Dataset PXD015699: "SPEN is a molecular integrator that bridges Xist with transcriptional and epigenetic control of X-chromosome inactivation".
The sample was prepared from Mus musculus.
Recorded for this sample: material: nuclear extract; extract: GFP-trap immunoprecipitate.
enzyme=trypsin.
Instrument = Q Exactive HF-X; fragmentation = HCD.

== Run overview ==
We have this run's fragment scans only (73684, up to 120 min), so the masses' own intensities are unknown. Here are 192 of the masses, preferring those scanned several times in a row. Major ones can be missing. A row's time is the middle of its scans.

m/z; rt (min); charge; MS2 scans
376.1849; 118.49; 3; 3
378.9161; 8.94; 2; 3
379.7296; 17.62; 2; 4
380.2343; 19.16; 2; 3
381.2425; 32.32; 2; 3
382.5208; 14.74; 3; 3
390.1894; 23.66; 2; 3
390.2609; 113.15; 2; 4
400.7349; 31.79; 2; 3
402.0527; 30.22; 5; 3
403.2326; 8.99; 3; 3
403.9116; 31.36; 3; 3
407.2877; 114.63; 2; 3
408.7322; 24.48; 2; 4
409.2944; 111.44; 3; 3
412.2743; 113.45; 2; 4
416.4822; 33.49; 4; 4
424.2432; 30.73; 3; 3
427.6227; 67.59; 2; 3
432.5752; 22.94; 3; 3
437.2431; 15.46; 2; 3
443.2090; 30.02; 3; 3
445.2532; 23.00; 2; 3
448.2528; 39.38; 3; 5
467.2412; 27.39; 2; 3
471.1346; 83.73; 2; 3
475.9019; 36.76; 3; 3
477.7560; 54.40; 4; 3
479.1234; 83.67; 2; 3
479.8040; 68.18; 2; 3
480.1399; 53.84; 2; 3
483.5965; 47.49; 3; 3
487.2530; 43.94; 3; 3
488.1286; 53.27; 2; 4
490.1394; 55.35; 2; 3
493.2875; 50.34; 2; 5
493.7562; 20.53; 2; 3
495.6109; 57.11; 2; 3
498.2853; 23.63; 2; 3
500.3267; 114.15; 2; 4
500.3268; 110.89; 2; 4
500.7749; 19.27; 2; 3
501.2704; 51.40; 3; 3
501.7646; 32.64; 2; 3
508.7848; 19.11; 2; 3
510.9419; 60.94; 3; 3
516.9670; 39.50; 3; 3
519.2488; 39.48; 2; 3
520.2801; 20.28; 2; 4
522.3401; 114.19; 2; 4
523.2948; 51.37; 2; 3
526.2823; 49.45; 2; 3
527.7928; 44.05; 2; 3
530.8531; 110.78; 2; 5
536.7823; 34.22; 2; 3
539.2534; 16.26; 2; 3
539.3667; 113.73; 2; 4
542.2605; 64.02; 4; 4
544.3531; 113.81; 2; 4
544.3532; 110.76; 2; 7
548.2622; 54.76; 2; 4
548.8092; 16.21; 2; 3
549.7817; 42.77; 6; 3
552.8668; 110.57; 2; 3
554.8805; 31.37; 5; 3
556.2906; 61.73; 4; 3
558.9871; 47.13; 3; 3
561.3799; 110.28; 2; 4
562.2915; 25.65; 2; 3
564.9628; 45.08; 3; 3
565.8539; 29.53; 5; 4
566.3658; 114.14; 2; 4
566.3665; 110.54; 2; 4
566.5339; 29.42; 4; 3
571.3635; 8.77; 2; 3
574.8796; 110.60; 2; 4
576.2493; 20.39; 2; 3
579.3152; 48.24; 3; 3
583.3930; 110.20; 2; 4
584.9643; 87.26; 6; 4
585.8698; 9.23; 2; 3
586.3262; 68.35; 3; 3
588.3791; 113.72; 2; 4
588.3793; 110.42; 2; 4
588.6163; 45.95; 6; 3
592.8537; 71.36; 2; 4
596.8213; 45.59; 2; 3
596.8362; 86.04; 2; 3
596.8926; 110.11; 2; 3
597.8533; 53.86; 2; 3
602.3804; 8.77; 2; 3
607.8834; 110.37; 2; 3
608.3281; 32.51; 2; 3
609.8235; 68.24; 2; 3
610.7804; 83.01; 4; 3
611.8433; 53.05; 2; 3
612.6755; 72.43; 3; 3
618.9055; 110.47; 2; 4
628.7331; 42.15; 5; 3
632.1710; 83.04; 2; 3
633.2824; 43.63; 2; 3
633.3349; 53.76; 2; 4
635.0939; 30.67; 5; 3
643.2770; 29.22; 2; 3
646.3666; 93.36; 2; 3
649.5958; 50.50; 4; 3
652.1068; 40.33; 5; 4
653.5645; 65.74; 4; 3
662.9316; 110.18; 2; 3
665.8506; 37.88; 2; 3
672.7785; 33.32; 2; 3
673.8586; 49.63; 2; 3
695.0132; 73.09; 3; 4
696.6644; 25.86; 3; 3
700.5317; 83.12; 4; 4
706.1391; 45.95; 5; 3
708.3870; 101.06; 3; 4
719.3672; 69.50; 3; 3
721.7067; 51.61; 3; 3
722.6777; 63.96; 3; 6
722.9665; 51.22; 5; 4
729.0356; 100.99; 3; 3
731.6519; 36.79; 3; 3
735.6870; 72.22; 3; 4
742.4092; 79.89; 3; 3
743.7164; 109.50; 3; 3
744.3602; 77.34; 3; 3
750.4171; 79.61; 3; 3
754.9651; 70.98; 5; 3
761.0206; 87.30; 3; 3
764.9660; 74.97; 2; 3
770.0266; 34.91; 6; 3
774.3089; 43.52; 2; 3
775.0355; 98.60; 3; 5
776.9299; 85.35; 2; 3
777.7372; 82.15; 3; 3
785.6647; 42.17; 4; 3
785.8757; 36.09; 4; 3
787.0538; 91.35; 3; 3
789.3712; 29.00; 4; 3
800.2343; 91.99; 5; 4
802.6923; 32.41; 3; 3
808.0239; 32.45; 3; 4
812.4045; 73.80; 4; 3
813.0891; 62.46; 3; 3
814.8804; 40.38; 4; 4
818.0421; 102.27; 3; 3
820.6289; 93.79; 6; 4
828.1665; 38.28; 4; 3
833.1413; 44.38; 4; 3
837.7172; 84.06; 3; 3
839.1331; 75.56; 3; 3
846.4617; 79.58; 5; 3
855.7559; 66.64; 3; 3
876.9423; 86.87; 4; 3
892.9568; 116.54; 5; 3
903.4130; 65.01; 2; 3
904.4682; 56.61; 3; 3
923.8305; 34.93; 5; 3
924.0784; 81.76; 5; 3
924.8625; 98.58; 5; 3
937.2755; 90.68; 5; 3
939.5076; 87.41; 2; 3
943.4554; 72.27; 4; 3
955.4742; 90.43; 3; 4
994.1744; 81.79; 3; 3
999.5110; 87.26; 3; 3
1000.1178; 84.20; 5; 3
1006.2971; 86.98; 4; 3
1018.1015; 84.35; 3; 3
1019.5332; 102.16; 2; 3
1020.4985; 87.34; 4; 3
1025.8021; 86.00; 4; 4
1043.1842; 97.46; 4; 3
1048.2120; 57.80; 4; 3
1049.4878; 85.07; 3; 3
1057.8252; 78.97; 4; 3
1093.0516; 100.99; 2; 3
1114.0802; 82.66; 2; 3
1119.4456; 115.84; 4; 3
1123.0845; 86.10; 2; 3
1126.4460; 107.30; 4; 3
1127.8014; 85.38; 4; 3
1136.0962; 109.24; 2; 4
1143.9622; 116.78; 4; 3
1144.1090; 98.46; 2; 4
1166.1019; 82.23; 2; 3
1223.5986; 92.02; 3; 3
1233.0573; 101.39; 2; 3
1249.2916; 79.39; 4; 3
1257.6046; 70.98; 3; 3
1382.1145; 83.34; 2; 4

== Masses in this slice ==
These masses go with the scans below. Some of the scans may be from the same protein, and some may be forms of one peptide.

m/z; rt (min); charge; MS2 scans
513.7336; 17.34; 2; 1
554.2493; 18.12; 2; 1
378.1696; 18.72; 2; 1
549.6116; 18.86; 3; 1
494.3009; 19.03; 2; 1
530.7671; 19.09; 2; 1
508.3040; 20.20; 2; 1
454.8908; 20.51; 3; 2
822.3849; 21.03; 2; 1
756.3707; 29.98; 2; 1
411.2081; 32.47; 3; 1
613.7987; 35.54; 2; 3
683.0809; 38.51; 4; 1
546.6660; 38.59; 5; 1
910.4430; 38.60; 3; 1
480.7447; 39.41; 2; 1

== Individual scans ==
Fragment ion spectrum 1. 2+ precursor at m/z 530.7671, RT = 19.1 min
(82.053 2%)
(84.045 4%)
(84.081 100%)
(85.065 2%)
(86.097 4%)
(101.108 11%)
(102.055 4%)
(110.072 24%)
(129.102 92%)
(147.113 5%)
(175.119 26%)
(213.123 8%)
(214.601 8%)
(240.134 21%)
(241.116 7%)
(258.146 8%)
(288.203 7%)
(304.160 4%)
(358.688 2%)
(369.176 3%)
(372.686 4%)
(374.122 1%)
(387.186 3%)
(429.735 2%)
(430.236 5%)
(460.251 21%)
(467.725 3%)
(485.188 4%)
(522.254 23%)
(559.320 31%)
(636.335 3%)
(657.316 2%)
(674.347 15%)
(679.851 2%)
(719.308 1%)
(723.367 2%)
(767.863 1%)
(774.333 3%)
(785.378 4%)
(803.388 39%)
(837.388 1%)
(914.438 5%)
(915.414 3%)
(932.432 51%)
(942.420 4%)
ID: KEEDVGVER (near certain, 99%)
Marked peaks:
84.045	immonium E-18
84.081	immonium K-17
101.108	a1
102.055	immonium E
175.119	y1
240.134	b2-18
241.116	b2-17
258.146	b2
304.160	y2
369.176	b3-18
374.122	int(EED)
387.186	b3
460.251	y4
485.188	b4-17
522.254	p-17^2+
559.320	y5
657.316	y6-17
674.347	y6
785.378	y7-18
803.388	y7
932.432	y8

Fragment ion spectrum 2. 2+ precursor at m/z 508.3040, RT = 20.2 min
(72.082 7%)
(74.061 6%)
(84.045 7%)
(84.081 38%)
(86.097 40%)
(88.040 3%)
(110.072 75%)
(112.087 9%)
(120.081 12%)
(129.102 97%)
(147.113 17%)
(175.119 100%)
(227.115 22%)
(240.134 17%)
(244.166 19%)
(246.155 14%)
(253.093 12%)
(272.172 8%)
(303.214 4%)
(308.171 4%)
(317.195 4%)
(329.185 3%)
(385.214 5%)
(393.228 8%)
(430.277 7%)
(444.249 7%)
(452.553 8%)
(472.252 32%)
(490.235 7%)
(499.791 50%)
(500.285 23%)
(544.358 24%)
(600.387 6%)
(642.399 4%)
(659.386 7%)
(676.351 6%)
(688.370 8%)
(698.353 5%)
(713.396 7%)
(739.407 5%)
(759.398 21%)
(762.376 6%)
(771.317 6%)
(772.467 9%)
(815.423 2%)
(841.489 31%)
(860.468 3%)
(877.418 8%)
ID: SRIDQLKR (near certain, 99%)
Marked peaks:
84.045	immonium Q-17
84.081	immonium K-17
86.097	immonium L/I
88.040	immonium D
112.087	immonium R-17
175.119	y1
227.115	b2-17
303.214	y2
472.252	b4
499.791	p-17^2+
544.358	y4
659.386	y5
713.396	b6
772.467	y6
841.489	b7

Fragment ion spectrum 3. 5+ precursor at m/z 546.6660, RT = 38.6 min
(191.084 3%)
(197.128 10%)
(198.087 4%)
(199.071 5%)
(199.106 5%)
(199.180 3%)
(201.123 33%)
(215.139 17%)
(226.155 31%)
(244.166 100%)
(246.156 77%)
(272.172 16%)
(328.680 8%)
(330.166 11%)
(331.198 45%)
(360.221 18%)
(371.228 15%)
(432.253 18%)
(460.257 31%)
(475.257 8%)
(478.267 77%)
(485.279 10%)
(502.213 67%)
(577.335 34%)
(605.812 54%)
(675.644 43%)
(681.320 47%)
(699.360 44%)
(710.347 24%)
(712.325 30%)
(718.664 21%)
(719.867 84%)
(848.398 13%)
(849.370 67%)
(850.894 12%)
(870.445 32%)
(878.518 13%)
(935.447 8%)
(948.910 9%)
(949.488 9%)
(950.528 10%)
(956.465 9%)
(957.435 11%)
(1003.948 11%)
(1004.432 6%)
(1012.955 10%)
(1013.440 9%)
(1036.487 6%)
ID: KEEDVGVERGNLETHEDSQVFSPK (very likely, 90%)
Marked peaks:
226.155	y2-18
244.166	y2
331.198	y3
460.257	y4-18
478.267	y4
502.213	b4
577.335	y5
675.644	b18^3+
710.347	y19^3+
1003.948	b18-18^2+
1012.955	b18^2+
1036.487	y9

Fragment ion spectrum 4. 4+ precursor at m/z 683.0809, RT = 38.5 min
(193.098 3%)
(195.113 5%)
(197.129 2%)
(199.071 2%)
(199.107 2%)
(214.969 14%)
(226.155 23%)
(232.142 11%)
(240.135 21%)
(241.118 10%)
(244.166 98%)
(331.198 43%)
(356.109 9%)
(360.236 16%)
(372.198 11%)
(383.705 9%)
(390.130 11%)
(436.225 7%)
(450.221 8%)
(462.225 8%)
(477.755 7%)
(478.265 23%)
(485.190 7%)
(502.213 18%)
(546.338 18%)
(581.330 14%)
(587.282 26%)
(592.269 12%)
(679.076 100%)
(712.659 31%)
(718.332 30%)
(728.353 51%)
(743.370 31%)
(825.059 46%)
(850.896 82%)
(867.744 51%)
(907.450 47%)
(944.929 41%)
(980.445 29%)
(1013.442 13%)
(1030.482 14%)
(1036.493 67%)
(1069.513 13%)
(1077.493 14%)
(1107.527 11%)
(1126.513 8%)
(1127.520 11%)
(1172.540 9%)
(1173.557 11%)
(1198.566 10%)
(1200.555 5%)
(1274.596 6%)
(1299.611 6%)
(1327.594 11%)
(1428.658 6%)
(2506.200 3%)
Same neutral mass as scan 3, at another charge and at about the same time. Shared peaks include scan 3's b4, y2, y3, y4 and y9.
ID: KEEDVGVERGNLETHEDSQVFSPK (very likely, 90%)
Marked peaks:
226.155	y2-18
240.135	b2-18
241.118	b2-17
244.166	y2
331.198	y3
478.265	y4
485.190	b4-17
502.213	b4
587.282	y10^2+
718.332	b19^3+
728.353	b13^2+
743.370	y20^3+
867.744	y23^3+
907.450	y8
1036.493	y9
1126.513	b20^2+
1173.557	y10
1274.596	y11

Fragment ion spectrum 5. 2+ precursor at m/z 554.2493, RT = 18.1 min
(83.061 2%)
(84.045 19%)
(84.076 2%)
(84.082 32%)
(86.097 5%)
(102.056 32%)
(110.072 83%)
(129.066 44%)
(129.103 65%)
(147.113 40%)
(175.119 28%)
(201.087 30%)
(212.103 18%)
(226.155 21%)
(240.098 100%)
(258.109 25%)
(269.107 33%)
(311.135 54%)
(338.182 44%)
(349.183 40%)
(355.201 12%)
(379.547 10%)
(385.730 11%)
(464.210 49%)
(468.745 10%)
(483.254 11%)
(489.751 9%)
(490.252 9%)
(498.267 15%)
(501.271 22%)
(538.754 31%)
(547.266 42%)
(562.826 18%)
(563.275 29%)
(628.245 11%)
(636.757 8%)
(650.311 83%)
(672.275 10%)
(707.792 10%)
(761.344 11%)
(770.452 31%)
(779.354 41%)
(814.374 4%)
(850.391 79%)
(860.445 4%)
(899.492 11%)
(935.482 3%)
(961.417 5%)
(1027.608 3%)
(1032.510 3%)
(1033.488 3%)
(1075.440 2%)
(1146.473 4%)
ID: EQAESVDSSR (near certain, 99%)
Marked peaks:
84.045	immonium E-18
102.056	a1
175.119	y1
201.087	int(AE)
240.098	b2-18
258.109	b2
311.135	b3-18
349.183	y3
464.210	y4
563.275	y5
650.311	y6
761.344	y7-18
779.354	y7
850.391	y8
961.417	y9-17

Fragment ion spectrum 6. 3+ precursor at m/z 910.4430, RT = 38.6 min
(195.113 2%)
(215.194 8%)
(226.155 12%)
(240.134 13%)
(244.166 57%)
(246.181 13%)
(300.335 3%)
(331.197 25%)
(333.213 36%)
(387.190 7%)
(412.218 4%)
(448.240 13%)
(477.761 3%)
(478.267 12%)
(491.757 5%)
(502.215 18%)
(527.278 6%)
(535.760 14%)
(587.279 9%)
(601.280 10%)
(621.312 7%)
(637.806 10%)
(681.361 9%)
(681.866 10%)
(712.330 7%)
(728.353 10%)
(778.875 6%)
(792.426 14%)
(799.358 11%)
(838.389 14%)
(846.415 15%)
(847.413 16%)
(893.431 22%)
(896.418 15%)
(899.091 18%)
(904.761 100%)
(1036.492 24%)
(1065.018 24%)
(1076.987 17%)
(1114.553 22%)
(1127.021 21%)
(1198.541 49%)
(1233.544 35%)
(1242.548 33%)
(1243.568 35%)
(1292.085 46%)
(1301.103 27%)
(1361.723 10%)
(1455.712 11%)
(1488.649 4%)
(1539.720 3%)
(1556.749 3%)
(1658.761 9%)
The same neutral mass as scan 4, at another charge and at about the same time. Shared peaks include that scan's b4, b13^2+, y2, y3, y4, y9 and y10^2+.
ID: KEEDVGVERGNLETHEDSQVFSPK (near certain, 99%)
Marked peaks:
226.155	y2-18
240.134	b2-18
244.166	y2
331.197	y3
387.190	b3
478.267	y4
502.215	b4
587.279	y10^2+
601.280	b5
637.806	y11^2+
728.353	b13^2+
778.875	b14^2+
792.426	y7
838.389	b15-18^2+
847.413	b15^2+
904.761	p-17^3+
1036.492	y9
1065.018	y19^2+
1076.987	b19^2+
1114.553	y20^2+
1243.568	b22^2+
1292.085	b23^2+
1301.103	y23^2+
1455.712	b13
1539.720	b14-17
1556.749	b14

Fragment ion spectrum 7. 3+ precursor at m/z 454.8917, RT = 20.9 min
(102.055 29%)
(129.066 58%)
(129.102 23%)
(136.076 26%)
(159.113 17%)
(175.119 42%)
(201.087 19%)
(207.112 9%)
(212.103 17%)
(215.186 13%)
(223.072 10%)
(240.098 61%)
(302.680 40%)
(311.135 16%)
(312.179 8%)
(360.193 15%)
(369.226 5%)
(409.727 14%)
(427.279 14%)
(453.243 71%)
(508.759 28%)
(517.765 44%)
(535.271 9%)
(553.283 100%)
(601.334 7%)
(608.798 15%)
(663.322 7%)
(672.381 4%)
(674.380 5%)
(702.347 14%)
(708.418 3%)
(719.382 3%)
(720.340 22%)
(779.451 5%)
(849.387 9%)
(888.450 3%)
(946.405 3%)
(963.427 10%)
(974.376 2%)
ID: EQAESVDSSRVR (near certain, 99%)
Marked peaks:
102.055	a1
175.119	y1
201.087	int(AE)
240.098	b2-18
302.680	y5^2+
311.135	b3-18
360.193	y6^2+
409.727	y7^2+
453.243	y8^2+
508.759	y9-18^2+
517.765	y9^2+
553.283	y10^2+
608.798	y11-17^2+
702.347	y6-17
719.382	y6
888.450	y8-17
Likely interfering peptide: NSSINEGSTYHR/3 at m/z 455.54, with y2 312.179, y5 663.322, y6 720.340, y7 849.387, y8 963.427

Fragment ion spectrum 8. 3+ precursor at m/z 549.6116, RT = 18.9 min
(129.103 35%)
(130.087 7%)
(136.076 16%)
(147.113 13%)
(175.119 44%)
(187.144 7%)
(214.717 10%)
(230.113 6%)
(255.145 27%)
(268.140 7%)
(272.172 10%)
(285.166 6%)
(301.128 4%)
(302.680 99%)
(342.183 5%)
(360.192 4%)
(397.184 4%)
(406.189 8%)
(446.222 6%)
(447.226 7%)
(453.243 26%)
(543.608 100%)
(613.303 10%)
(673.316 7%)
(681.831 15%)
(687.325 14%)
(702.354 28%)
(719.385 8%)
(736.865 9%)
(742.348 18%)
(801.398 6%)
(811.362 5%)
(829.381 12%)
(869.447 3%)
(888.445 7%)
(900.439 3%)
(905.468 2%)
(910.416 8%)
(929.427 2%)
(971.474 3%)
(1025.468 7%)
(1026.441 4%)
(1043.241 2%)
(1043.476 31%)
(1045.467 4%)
Against scan 7, this peptide measures about 284.16 Da heavier. The peaks in common include scan 7's y1, y5^2+, y6, y6^2+ and y8^2+.
ID: QREQAESVDSSRVR (near certain, 99%)
Marked peaks:
175.119	y1
268.140	b2-17
285.166	b2
302.680	y5^2+
360.192	y6^2+
397.184	b3-17
406.189	b7-18^2+
453.243	y8^2+
543.608	p-18^3+
613.303	b5
673.316	y12-17^2+
681.831	y12^2+
687.325	b12^2+
702.354	y6-17
719.385	y6
736.865	b13^2+
742.348	b6
811.362	b7-18
829.381	b7
888.445	y8-17
905.468	y8
1025.468	b9-18
1026.441	b9-17
1043.476	b9

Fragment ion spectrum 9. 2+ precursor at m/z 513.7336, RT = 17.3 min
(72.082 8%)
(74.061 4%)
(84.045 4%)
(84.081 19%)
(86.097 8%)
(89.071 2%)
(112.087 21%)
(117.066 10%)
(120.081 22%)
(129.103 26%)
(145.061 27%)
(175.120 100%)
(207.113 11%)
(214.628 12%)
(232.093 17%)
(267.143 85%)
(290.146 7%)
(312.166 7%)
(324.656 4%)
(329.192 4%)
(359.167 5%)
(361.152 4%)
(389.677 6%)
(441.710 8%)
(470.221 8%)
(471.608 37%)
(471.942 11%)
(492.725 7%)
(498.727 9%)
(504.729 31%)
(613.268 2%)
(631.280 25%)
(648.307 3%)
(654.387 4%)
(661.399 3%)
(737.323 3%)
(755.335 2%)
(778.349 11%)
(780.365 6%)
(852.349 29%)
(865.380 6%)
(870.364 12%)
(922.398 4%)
ID: SGSFDSRDR (near certain, 99%)
Marked peaks:
112.087	immonium R-17
117.066	a2
120.081	immonium F
145.061	b2
175.120	y1
232.093	b3
267.143	y4^2+
290.146	y2
324.656	y5^2+
359.167	int(DSR)
361.152	b4-18
389.677	y6-17^2+
441.710	y7^2+
470.221	y8^2+
504.729	p-18^2+
631.280	y5-17
648.307	y5
737.323	b7
778.349	y6-17
852.349	b8
865.380	y7-17
922.398	y8-17

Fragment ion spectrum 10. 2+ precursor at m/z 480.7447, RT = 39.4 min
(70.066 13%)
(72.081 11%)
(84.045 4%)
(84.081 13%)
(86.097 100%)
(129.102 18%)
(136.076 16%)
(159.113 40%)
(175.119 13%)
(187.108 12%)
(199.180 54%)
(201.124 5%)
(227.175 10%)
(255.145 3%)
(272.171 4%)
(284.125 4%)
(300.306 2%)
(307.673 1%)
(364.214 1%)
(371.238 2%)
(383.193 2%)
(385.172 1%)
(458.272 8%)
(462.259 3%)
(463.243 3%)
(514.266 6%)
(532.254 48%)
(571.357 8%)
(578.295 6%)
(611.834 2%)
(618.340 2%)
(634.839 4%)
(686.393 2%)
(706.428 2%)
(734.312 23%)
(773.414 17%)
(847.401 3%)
ID: LISDPMER (very likely, 90%)
Marked peaks:
70.066	immonium P
84.045	immonium E-18
86.097	immonium L/I
175.119	y1
199.180	a2
201.124	int(IS)
227.175	b2
532.254	y4
734.312	y6
847.401	y7
Likely interfering peptide: SVSDLSVPR/2 at m/z 480.26, with b2 187.108, y2 272.171, y3 371.238, y4 458.272, y5 571.357, y7 773.414

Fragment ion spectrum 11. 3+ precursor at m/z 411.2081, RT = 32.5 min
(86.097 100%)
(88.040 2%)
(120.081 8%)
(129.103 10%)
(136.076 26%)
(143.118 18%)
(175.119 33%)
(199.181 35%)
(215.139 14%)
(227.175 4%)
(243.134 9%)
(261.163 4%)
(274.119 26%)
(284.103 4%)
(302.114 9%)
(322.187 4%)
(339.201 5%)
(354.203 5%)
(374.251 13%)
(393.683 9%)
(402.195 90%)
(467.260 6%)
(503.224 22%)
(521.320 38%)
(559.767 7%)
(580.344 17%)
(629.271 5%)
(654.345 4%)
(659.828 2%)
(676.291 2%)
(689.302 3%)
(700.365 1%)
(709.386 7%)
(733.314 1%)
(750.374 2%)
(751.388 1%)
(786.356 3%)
ID: LISDPMERDR (near certain, 99%)
Marked peaks:
86.097	immonium L/I
88.040	immonium D
175.119	y1
199.181	a2
227.175	b2
393.683	y6-17^2+
402.195	y6^2+
503.224	y8^2+
559.767	y9^2+
629.271	int(PMERD)
689.302	y5-17

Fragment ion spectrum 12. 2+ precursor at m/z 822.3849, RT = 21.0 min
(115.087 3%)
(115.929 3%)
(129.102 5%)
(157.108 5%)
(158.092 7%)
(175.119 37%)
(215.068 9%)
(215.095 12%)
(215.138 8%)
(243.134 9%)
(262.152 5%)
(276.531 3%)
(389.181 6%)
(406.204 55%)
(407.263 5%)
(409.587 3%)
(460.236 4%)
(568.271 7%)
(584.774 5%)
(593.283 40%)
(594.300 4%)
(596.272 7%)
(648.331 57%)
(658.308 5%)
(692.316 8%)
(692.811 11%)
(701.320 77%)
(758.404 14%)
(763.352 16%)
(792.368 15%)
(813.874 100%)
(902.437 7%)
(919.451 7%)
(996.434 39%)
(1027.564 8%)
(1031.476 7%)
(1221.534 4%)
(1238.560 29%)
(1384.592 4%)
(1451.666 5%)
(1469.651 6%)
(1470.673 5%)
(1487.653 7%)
ID: LESEHERDLEGSSR (near certain, 99%)
Marked peaks:
157.108	y1-18
158.092	y1-17
175.119	y1
215.138	a2
243.134	b2
262.152	y2
389.181	y4-17
406.204	y4
460.236	y8^2+
568.271	a5
584.774	y10-17^2+
593.283	y10^2+
596.272	b5
648.331	y6
692.316	y12-18^2+
692.811	y12-17^2+
701.320	y12^2+
763.352	y7
813.874	p-17^2+
902.437	y8-17
919.451	y8
996.434	b8
1031.476	y9-17
1221.534	b10-17
1238.560	b10
1384.592	y12-17
1469.651	b13

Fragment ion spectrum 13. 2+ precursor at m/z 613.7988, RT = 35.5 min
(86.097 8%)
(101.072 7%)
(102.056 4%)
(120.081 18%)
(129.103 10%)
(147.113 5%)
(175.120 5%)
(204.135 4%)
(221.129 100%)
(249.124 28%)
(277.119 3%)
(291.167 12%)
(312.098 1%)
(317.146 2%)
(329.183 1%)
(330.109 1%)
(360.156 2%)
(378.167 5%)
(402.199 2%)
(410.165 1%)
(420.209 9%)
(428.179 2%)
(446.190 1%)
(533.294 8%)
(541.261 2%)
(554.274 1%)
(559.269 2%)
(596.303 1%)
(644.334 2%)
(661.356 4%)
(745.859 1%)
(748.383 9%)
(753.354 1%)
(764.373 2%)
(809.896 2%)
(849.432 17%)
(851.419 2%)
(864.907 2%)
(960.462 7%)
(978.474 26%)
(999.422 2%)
ID: TFETSQLESGK (near certain, 99%)
Marked peaks:
86.097	immonium L/I
101.072	immonium Q
102.056	immonium E
120.081	immonium F
129.103	y1-18
147.113	y1
204.135	y2
221.129	a2
249.124	b2
277.119	int(FE)
291.167	y3
317.146	int(TSQ)
329.183	int(SQL)
360.156	b3-18
378.167	b3
402.199	y4-18
420.209	y4
446.190	int(ETSQ)
533.294	y5
554.274	y10-18^2+
661.356	y6
748.383	y7
849.432	y8
960.462	y9-18
978.474	y9

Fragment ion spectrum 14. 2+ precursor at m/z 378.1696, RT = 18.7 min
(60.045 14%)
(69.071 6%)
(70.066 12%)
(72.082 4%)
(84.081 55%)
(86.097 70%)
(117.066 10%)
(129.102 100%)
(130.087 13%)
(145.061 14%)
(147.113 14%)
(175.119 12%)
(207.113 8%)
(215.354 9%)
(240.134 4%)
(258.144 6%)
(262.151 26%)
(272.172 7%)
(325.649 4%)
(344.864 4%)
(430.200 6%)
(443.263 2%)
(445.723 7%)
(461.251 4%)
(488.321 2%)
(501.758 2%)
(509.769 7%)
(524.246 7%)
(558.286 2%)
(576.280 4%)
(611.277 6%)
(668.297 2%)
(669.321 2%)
ID: SGSFDSR (near certain, 99%)
Marked peaks:
60.045	a1
117.066	a2
145.061	b2
175.119	y1
262.151	y2
325.649	y6-18^2+
524.246	y4
611.277	y5
668.297	y6

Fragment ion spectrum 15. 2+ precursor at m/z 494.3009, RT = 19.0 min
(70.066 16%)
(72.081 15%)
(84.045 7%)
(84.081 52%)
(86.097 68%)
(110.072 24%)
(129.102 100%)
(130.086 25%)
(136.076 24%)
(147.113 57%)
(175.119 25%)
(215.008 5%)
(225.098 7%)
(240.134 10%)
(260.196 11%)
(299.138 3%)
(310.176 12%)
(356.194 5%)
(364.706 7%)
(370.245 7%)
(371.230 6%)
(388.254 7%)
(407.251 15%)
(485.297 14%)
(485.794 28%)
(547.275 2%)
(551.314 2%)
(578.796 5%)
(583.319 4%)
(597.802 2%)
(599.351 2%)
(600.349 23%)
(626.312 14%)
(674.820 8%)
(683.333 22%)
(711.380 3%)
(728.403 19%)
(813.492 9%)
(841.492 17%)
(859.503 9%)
ID: KSRIDQLK (near certain, 98%)
Marked peaks:
84.045	immonium Q-17
84.081	immonium K-17
86.097	immonium L/I
129.102	y1-18
130.086	y1-17
147.113	y1
260.196	y2
356.194	b6-17^2+
364.706	b6^2+
370.245	y3-18
371.230	y3-17
388.254	y3
485.297	p-18^2+
485.794	p-17^2+
583.319	b5-17
599.351	y5-17
600.349	b5
711.380	b6-17
728.403	b6
813.492	a7
841.492	b7
859.503	y7

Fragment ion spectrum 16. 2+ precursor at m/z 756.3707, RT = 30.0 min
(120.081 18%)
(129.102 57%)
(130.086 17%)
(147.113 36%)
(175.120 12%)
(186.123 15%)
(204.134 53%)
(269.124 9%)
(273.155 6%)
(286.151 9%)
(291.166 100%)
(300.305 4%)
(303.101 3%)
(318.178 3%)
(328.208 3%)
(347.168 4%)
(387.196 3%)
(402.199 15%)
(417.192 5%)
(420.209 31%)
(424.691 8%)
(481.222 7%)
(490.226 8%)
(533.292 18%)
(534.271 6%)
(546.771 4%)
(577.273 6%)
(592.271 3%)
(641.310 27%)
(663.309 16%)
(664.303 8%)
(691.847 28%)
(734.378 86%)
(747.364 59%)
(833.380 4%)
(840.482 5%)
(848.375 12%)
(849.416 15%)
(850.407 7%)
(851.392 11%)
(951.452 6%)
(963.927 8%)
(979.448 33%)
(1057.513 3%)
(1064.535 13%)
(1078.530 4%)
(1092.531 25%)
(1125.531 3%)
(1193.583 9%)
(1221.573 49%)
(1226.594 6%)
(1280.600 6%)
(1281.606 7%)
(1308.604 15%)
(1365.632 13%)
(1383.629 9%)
Compared with scan 13, the neutral mass is about 285.14 Da heavier. The peaks in common include that scan's y1, y2, y3, y4 and y5. Moved by the same mass: that scan's b2 to 534.271 (b4 here), b3 to 663.309 (b5 here).
ID: ERTFETSQLESGK (near certain, 99%)
Marked peaks:
120.081	immonium F
129.102	y1-18
130.086	y1-17
147.113	y1
186.123	y2-18
204.134	y2
269.124	b2-17
273.155	y3-18
286.151	b2
291.166	y3
387.196	b3
402.199	y4-18
417.192	b7-18^2+
420.209	y4
481.222	b8-18^2+
490.226	b8^2+
533.292	y5
534.271	b4
546.771	b9^2+
663.309	b5
691.847	y12^2+
747.364	p-18^2+
833.380	b7-18
851.392	b7
951.452	a8
979.448	b8
1064.535	a9
1092.531	b9
1125.531	y10
1193.583	a10
1221.573	b10
1226.594	y11
1308.604	b11
1365.632	b12

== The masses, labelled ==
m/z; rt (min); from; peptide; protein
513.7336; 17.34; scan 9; SGSFDSRDR; Zc3h13
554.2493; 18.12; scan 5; EQAESVDSSR; Zc3h13
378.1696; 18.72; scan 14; SGSFDSR; Zc3h13
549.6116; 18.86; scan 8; QREQAESVDSSRVR; Zc3h13
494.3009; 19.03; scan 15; KSRIDQLK; Zc3h13
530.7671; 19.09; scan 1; KEEDVGVER; Zc3h13
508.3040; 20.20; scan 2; SRIDQLKR; Zc3h13
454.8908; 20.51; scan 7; EQAESVDSSRVR; Zc3h13
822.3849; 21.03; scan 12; LESEHERDLEGSSR; Zc3h13
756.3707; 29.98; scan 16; ERTFETSQLESGK; Zc3h13
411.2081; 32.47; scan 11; LISDPMERDR; Zc3h13
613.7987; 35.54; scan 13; TFETSQLESGK; Zc3h13
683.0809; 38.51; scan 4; KEEDVGVERGNLETHEDSQVFSPK; Zc3h13
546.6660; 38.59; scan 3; KEEDVGVERGNLETHEDSQVFSPK; Zc3h13
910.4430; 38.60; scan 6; KEEDVGVERGNLETHEDSQVFSPK; Zc3h13
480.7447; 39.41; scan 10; LISDPMER; Zc3h13

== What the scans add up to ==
- Scans 1, 2, 3, 4, 5, 6, 7, 8, 9, 10, 11, 12, 13, 14, 15 and 16: 14 peptides of Zinc finger CCCH domain-containing protein 13 (Zc3h13, E9Q784). These scans cover residues 996-1009, 1048-1071, 1313-1321, 1355-1363, 1425-1434, 1437-1449 and 1455-1468 of its 1729 residues.